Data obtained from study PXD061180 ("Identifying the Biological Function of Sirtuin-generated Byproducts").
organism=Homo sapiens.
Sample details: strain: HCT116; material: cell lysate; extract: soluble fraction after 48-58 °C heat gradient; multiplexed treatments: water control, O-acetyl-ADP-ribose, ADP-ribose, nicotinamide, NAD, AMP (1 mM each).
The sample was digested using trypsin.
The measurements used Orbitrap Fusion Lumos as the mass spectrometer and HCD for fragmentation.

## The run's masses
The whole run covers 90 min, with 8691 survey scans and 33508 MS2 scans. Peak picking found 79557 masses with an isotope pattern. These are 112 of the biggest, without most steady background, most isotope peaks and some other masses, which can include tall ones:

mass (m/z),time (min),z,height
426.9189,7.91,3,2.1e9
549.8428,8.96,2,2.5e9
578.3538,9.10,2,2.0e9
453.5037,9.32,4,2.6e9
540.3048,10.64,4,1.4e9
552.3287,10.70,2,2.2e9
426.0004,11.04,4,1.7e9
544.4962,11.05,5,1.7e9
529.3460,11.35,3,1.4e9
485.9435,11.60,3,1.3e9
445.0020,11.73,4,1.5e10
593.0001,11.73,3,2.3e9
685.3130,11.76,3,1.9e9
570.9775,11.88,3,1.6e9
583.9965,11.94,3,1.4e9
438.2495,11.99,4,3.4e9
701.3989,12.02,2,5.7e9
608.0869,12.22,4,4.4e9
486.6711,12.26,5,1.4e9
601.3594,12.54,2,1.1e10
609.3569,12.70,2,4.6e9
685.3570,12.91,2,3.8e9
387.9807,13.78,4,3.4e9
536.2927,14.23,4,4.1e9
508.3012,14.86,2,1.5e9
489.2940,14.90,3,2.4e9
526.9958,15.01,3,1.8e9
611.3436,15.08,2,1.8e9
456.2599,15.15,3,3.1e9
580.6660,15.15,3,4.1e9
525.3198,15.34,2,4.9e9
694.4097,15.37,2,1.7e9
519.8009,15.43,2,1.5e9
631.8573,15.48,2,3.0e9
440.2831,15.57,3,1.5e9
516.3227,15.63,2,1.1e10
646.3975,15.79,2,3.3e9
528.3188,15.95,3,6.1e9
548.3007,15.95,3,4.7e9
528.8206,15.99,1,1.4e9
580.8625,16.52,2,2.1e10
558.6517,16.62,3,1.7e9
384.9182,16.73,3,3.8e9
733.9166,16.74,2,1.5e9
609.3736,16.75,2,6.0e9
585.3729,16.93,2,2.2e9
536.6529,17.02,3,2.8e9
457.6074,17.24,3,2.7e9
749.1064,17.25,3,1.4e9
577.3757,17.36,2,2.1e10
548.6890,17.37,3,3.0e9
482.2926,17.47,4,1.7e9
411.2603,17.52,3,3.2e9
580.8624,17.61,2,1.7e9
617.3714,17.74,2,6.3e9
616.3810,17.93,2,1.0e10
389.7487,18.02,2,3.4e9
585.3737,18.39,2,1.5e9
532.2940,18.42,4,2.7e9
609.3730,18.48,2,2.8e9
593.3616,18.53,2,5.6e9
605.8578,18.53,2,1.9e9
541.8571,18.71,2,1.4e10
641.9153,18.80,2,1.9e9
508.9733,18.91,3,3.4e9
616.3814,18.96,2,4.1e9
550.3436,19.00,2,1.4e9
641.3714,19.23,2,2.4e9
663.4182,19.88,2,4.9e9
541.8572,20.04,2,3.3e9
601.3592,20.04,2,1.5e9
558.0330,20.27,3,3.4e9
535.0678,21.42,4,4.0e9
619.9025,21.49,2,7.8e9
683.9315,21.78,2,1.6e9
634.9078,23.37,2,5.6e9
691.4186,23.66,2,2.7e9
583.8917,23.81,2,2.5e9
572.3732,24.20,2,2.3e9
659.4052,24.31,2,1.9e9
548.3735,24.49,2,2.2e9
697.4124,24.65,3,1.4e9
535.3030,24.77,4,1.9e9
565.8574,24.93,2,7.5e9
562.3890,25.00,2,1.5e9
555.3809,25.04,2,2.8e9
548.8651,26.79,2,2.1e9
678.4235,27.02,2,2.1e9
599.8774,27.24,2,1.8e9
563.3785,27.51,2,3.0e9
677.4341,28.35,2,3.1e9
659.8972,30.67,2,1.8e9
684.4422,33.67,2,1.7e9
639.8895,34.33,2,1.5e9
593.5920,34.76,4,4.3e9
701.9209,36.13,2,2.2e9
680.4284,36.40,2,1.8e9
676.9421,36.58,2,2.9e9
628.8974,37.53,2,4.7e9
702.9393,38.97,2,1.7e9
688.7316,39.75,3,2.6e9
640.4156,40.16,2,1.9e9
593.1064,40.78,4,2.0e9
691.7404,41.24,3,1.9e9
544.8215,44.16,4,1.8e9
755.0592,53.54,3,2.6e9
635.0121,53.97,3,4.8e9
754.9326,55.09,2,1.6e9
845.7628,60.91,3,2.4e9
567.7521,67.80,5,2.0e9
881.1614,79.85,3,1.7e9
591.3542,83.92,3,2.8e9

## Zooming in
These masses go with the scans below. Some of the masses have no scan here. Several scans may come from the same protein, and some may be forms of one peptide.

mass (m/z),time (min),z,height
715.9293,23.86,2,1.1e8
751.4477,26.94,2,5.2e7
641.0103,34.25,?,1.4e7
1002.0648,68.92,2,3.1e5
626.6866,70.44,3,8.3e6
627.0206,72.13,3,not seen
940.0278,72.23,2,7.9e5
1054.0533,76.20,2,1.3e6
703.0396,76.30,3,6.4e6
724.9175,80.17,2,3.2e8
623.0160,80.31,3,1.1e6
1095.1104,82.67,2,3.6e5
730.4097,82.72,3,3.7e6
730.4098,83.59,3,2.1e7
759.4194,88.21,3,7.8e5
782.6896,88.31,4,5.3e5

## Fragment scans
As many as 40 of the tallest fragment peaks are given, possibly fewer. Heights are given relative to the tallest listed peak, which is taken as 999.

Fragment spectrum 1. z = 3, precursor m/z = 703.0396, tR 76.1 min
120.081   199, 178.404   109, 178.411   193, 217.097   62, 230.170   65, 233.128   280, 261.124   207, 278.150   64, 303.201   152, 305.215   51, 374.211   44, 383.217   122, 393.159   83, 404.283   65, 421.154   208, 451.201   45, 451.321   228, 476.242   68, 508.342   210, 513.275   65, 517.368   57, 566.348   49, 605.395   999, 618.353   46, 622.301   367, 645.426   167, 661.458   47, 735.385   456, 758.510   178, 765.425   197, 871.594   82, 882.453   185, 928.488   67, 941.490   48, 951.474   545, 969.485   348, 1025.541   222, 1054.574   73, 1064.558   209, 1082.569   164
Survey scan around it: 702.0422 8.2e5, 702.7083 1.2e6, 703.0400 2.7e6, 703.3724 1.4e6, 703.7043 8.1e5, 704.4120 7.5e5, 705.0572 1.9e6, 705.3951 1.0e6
Top hit: [+304.2071]-SDDLFSLPYC[+57.0215]PGK[+304.2071] - 0.99
Fragment annotation:
mz,ion
120.081,immonium F
233.128,internal PY-CO
261.124,internal PY
303.201,y3++
305.215,tag ion
374.211,internal LPY
383.217,y4++
421.154,internal PYC[+57.0215]
451.321,y1
508.342,y2
513.275,y6++
605.395,y3
622.301,b3
735.385,b4
765.425,y4
882.453,b5
928.488,y5
941.490,a6
951.474,b6-H2O
969.485,b6
1025.541,y6
1054.574,a7
1064.558,b7-H2O
1082.569,b7

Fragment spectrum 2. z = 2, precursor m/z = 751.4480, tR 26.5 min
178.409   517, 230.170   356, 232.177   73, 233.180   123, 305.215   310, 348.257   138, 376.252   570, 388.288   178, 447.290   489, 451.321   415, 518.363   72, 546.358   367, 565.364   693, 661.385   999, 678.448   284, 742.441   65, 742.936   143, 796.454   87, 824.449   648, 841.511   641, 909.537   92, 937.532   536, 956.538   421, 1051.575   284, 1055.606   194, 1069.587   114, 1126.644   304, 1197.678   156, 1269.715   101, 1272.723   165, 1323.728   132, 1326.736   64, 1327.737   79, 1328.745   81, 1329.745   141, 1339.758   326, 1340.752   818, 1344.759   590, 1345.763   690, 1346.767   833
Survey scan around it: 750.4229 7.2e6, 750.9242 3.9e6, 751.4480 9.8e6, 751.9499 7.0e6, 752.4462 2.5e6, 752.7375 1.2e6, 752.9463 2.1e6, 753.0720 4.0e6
Top hit: [+304.2071]-AAVDYINK[+304.2071] - 0.99
Fragment annotation:
mz,ion
305.215,tag ion
348.257,a1
376.252,b1
447.290,b2
451.321,y1
518.363,a3
546.358,b3
565.364,y2
661.385,b4
678.448,y3
742.441,parent-H2O++
742.936,parent-NH3++
796.454,a5
824.449,b5
841.511,y4
909.537,a6
937.532,b6
956.538,y5
1051.575,b7
1055.606,y6
1126.644,y7

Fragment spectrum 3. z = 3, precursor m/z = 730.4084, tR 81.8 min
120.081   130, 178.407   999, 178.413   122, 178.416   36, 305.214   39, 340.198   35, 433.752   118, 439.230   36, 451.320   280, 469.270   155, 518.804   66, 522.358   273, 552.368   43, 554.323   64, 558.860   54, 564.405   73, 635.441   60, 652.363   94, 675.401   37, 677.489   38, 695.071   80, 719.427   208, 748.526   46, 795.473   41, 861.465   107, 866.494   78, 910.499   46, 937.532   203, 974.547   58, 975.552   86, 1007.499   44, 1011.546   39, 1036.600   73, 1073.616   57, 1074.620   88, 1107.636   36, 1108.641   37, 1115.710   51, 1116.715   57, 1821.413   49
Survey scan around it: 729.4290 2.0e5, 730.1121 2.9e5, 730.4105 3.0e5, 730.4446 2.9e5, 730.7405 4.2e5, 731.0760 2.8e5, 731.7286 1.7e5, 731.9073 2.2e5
Top hit: [+304.2071]-VSVEFAVAATDC[+57.0215]IAK[+304.2071] - 0.99
Fragment annotation:
mz,ion
120.081,immonium F
305.214,tag ion
451.320,y1
522.358,y2
635.441,y3
719.427,b4
795.473,y4
866.494,b5
910.499,y5
937.532,b6
1011.546,y6
1036.600,b7
1107.636,b8
1108.641,b8 isotope

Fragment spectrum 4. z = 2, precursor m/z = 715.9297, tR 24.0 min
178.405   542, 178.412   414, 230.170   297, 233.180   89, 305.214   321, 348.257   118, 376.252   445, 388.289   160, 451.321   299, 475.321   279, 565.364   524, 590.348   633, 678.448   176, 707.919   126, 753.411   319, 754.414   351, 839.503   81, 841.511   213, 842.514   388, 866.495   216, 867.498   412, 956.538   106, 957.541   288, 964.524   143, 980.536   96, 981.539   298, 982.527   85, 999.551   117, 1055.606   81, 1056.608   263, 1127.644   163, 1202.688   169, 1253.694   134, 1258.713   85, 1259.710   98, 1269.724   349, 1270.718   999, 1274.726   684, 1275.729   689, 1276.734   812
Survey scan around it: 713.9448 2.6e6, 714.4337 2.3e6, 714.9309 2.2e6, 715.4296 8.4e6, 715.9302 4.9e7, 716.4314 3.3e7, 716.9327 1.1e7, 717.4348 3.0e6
Against scan 2, the neutral mass is about 71.04 Da lighter. The peaks in common include scan 2's b1, y1, y2, y3, y4, y5 and y6. Shifted by that mass: scan 2's b3 to 475.321 (b2 here), b4 to 590.348 (b3 here), b5 to 753.411 (b4 here), b6 to 866.495 (b5 here), b7 to 980.536 (b6 here).
Top hit: [+304.2071]-AVDYINK[+304.2071] - 0.99
Fragment annotation:
mz,ion
305.214,tag ion
348.257,a1
376.252,b1
451.321,y1
475.321,b2
565.364,y2
590.348,b3
678.448,y3
753.411,b4
841.511,y4
866.495,b5
956.538,y5
980.536,b6
1055.606,y6

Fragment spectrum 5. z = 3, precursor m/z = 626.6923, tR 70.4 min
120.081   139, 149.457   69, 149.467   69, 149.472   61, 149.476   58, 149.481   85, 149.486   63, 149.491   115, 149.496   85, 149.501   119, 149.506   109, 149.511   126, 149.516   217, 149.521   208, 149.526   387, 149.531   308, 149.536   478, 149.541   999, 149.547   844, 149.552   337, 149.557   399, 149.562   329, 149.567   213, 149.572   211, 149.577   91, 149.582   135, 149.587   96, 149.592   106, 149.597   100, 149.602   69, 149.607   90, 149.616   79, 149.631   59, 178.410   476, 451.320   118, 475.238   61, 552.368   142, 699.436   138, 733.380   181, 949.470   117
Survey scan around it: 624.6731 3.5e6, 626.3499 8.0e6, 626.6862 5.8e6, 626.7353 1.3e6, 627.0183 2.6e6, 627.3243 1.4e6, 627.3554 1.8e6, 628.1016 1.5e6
Top hit: [+304.2071]-QDGQFSVLFTK[+304.2071] - 0.90
Fragment annotation:
mz,ion
120.081,immonium F
451.320,y1
552.368,y2
699.436,y3
733.380,b4
949.470,b6-H2O

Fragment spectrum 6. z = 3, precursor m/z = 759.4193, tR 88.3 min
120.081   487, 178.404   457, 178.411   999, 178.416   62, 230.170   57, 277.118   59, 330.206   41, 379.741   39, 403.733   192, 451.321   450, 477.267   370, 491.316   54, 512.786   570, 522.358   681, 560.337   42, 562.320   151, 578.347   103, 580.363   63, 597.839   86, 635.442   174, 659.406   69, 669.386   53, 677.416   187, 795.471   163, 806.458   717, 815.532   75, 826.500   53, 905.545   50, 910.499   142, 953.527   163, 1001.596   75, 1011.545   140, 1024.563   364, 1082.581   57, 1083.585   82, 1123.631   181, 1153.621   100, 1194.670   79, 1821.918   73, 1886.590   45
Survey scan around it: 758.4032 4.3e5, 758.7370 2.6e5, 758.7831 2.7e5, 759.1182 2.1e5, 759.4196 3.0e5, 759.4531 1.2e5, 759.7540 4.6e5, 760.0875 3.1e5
Relative to scan 3, the neutral mass is about 87.03 Da heavier. The peaks in common include that scan's y1, y2, y3, y4, y5 and y6. Shifted by that mass: scan 3's b4 to 806.458 (b5 here), b5 to 953.527 (b6 here), b6 to 1024.563 (b7 here), b7 to 1123.631 (b8 here), b8 to 1194.670 (b9 here).
Top hit: [+304.2071]-SVSVEFAVAATDC[+57.0215]IAK[+304.2071] - 0.99
Fragment annotation:
mz,ion
120.081,immonium F
277.118,internal EF
451.321,y1
491.316,b2
522.358,y2
560.337,b3-H2O
578.347,b3
635.442,y3
659.406,b4-H2O
677.416,b4
795.471,y4
806.458,b5
910.499,y5
953.527,b6
1011.545,y6
1024.563,b7
1082.581,y7
1123.631,b8
1153.621,y8
1194.670,b9

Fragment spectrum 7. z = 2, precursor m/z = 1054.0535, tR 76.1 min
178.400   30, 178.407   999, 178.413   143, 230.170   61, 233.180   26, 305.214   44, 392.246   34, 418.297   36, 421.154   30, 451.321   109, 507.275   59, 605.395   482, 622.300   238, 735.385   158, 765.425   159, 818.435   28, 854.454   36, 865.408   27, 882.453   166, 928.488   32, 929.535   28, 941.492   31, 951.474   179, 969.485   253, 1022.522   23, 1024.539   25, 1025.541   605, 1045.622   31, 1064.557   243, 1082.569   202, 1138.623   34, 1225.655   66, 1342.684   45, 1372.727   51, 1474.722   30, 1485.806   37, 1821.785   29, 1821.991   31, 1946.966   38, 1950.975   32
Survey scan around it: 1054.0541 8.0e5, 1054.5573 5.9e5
Same neutral mass as scan 1, at another charge and at about the same time. Recurring here: that scan's b5, b6, b7, y1, y3, y4, y5 and y6.
Top hit: [+304.2071]-SDDLFSLPYC[+57.0215]PGK[+304.2071] - 0.99
Fragment annotation:
mz,ion
305.214,tag ion
392.246,b1
421.154,internal PYC[+57.0215]
451.321,y1
507.275,b2
605.395,y3
622.300,b3
735.385,b4
765.425,y4
854.454,a5
882.453,b5
928.488,y5
941.492,a6
951.474,b6-H2O
969.485,b6
1025.541,y6
1064.557,b7-H2O
1082.569,b7
1138.623,y7
1225.655,y8
1342.684,b9
1372.727,y9
1485.806,y10

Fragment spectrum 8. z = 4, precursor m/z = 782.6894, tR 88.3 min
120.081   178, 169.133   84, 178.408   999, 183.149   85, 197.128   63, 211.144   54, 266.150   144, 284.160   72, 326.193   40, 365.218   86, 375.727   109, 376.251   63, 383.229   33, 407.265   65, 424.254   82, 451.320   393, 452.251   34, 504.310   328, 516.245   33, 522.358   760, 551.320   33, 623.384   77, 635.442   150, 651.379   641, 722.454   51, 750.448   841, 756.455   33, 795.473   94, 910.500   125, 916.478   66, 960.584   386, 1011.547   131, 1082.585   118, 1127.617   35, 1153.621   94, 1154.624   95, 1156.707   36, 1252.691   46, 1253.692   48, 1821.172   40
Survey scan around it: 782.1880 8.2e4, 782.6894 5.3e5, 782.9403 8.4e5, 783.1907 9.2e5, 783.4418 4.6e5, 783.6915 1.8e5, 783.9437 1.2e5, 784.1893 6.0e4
Relative to scan 6, this peptide measures about 851.49 Da heavier. The peaks in common include that scan's y1, y2, y3, y4, y5, y6, y7 and y8.
Top hit: [+304.2071]-AQFVPLPVSVSVEFAVAATDC[+57.0215]IAK[+304.2071] - 0.99
Fragment annotation:
mz,ion
120.081,immonium F
169.133,internal VP-CO
183.149,internal PL-CO
197.128,internal VP
211.144,internal PL
266.150,internal PVS-H2O
284.160,internal PVS
376.251,b1
383.229,internal PVSV
407.265,internal VPLP
451.320,y1
504.310,b2
522.358,y2
623.384,a3
635.442,y3
651.379,b3
722.454,a4
750.448,b4
795.473,y4
910.500,y5
960.584,b6
1011.547,y6
1082.585,y7
1153.621,y8
1154.624,y8 isotope
1156.707,b8
1252.691,y9
1253.692,y9 isotope

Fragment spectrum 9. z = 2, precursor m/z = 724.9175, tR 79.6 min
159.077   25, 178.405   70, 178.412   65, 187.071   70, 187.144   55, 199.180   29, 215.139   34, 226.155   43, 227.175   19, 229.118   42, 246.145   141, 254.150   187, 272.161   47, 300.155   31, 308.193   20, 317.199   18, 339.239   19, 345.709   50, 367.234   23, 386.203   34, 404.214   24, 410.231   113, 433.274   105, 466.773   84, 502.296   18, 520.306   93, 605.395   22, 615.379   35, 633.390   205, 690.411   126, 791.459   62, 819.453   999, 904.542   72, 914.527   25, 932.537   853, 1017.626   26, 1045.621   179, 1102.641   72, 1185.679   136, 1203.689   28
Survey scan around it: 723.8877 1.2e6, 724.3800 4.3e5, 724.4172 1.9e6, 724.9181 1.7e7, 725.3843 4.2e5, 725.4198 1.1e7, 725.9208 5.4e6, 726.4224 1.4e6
Top hit: [+304.2071]-QSLGELIGTLN - 0.99
Fragment annotation:
mz,ion
159.077,internal GT
187.071,internal GE
187.144,internal TL-CO
199.180,internal LI-CO
215.139,internal TL
227.175,internal LI
229.118,y2-NH3
246.145,y2
254.150,internal IGT-H2O
272.161,internal IGT
300.155,internal LGE
386.203,y4-H2O
404.214,y4
433.274,b1
502.296,b2-H2O
520.306,b2
605.395,a3
615.379,b3-H2O
633.390,b3
690.411,b4
791.459,a5
819.453,b5
904.542,a6
914.527,b6-H2O
932.537,b6
1017.626,a7
1045.621,b7
1102.641,b8
1185.679,b9-H2O
1203.689,b9

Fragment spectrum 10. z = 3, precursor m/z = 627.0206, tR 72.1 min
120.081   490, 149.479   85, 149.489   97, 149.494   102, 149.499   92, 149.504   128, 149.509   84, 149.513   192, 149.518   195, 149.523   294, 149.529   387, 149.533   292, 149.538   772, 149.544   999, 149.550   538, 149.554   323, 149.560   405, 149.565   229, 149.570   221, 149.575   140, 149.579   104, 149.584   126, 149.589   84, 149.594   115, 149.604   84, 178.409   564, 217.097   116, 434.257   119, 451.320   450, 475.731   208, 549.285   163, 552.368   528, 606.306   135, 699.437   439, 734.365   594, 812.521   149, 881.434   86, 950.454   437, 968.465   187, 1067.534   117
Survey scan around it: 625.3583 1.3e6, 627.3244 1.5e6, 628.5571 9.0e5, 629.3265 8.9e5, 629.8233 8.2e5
Against scan 5, the neutral mass is about 0.98 Da heavier. Shared peaks include scan 5's y1, y2 and y3. Shifted by that mass: scan 5's b4 to 734.365.
Top hit: [+304.2071]-Q[+0.9840]DGQFSVLFTK[+304.2071] - 0.99
Fragment annotation:
mz,ion
120.081,immonium F
434.257,b1
451.320,y1
549.285,b2
552.368,y2
606.306,b3
699.437,y3
734.365,b4
812.521,y4
881.434,b5
950.454,b6-H2O
968.465,b6
1067.534,b7

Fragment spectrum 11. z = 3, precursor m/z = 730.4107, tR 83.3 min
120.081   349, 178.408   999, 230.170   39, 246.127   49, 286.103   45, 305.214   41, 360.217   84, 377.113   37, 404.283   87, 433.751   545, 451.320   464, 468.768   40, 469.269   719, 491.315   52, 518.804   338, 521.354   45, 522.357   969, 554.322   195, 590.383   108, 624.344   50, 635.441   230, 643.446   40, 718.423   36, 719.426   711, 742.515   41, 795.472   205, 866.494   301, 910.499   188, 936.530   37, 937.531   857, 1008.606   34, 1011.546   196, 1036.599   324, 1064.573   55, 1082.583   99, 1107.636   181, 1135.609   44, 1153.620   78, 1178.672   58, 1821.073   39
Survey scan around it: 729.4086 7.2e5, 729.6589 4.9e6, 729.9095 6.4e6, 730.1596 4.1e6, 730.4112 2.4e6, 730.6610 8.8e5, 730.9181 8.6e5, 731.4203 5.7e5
The same precursor as scan 3, but 2 min later. Shared peaks include scan 3's b7, b8, y1, y2, y3, y4, y5 and y6.
Top hit: [+304.2071]-VSVEFAVAATDC[+57.0215]IAK[+304.2071] - 0.99
Fragment annotation:
mz,ion
120.081,immonium F
305.214,tag ion
377.113,internal TDC[+57.0215]
404.283,b1
451.320,y1
491.315,b2
522.357,y2
590.383,b3
635.441,y3
719.426,b4
795.472,y4
866.494,b5
910.499,y5
937.531,b6
1008.606,a7
1011.546,y6
1036.599,b7
1064.573,y7-H2O
1082.583,y7
1107.636,b8
1135.609,y8-H2O
1153.620,y8
1178.672,b9

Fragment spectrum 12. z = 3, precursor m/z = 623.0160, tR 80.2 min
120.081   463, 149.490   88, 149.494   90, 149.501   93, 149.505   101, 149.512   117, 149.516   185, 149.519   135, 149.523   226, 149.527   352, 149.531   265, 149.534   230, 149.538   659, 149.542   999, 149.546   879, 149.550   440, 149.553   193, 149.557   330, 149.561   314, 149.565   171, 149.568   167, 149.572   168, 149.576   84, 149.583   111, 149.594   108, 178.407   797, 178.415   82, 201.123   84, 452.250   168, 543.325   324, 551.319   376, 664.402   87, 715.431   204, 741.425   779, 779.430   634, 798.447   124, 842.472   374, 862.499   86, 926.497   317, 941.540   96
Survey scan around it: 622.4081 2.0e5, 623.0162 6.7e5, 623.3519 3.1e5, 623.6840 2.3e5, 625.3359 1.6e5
Top hit: [+304.2071]-M[+15.9949]VLDFVTPTPLGTR - 0.99
Fragment annotation:
mz,ion
120.081,immonium F
452.250,b1
543.325,y5
551.319,b2
664.402,b3
715.431,b4-CH4SO
741.425,y7
779.430,b4
842.472,y8
862.499,b5-CH4SO
926.497,b5
941.540,y9

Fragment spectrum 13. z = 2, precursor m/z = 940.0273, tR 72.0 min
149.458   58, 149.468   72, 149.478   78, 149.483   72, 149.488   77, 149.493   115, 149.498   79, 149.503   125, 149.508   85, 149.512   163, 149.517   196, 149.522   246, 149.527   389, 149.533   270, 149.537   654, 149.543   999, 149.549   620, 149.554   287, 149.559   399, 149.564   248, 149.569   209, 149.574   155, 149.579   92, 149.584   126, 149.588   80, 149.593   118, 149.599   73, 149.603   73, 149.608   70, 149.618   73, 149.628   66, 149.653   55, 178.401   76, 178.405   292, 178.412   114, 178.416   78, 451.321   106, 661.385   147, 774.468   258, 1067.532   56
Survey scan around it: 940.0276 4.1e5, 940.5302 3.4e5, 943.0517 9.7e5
Top hit: [+304.2071]-Q[+0.9840]DGQFSVLFTK[+304.2071] - 0.25; or [+304.2071]-QDGQ[+0.9840]FSVLFTK[+304.2071] - 0.10
Fragment annotation for the leading candidate:
mz,ion
451.321,y1
1067.532,b7

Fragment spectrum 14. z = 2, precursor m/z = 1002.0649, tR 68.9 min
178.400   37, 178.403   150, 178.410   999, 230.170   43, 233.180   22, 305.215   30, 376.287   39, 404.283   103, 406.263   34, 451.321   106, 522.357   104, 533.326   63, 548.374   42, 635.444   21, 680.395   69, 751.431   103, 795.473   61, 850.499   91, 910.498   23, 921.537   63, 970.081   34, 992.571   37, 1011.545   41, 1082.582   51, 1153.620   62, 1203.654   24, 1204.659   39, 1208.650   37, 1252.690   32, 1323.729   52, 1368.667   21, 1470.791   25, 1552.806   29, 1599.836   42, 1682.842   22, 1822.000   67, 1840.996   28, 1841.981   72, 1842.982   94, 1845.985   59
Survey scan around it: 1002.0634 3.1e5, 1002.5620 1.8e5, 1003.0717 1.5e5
Against scan 3, the neutral mass is about 186.09 Da lighter. Shared peaks include that scan's y1, y2, y3, y4, y5 and y6. Moved by the same mass: that scan's b4 to 533.326 (b2 here), b5 to 680.395 (b3 here), b6 to 751.431 (b4 here), b7 to 850.499 (b5 here), b8 to 921.537 (b6 here).
Top hit: [+304.2071]-VEFAVAATDC[+57.0215]IAK[+304.2071] - 0.99
Fragment annotation:
mz,ion
305.215,tag ion
376.287,a1
404.283,b1
451.321,y1
522.357,y2
533.326,b2
635.444,y3
680.395,b3
751.431,b4
795.473,y4
850.499,b5
910.498,y5
921.537,b6
992.571,b7
1011.545,y6
1082.582,y7
1153.620,y8
1208.650,b9
1252.690,y9
1323.729,y10
1470.791,y11
1552.806,b12
1599.836,y12

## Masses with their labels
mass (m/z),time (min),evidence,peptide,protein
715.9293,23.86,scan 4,[+304.2071]-AVDYINK[+304.2071],"AHSG of Bos taurus, a contaminant"
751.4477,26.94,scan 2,[+304.2071]-AAVDYINK[+304.2071],"AHSG of Bos taurus, a contaminant"
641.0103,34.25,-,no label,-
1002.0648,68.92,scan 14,[+304.2071]-VEFAVAATDC[+57.0215]IAK[+304.2071],"AHSG of Bos taurus, a contaminant"
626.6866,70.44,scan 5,[+304.2071]-QDGQFSVLFTK[+304.2071],"AHSG of Bos taurus, a contaminant"
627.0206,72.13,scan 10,[+304.2071]-Q[+0.9840]DGQFSVLFTK[+304.2071],"AHSG of Bos taurus, a contaminant"
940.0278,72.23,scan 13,[+304.2071]-Q[+0.9840]DGQFSVLFTK[+304.2071] (only a guess),"AHSG of Bos taurus, a contaminant, if the peptide is right"
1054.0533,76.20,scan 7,[+304.2071]-SDDLFSLPYC[+57.0215]PGK[+304.2071],TXNRD1 (or a close relative)
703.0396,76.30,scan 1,[+304.2071]-SDDLFSLPYC[+57.0215]PGK[+304.2071],TXNRD1 (or a close relative)
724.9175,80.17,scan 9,[+304.2071]-QSLGELIGTLN,TPI1
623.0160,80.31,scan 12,[+304.2071]-M[+15.9949]VLDFVTPTPLGTR,TXNRD1
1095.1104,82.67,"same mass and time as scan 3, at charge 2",[+304.2071]-VSVEFAVAATDC[+57.0215]IAK[+304.2071],"AHSG of Bos taurus, a contaminant"
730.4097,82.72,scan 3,[+304.2071]-VSVEFAVAATDC[+57.0215]IAK[+304.2071],"AHSG of Bos taurus, a contaminant"
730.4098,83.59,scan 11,[+304.2071]-VSVEFAVAATDC[+57.0215]IAK[+304.2071],"AHSG of Bos taurus, a contaminant"
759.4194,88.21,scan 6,[+304.2071]-SVSVEFAVAATDC[+57.0215]IAK[+304.2071],"AHSG of Bos taurus, a contaminant"
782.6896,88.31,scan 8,[+304.2071]-AQFVPLPVSVSVEFAVAATDC[+57.0215]IAK[+304.2071],"AHSG of Bos taurus, a contaminant"

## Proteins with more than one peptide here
- Scans 1, 7 and 12: 2 peptides of Thioredoxin reductase 1, cytoplasmic (TXNRD1, Q16881). These scans cover residues 189-202 and 330-342 of its 649 residues. 1 of the peptides could also come from a close relative.
- Scans 2, 3, 4, 5, 6, 8, 10, 11 and 14: 7 peptides of Alpha-2-HS-glycoprotein (AHSG, P12763, Bos taurus), a common contaminant. These scans cover residues 43-50, 121-131 and 188-211 of its 359 residues. Scan 13 may belong here too.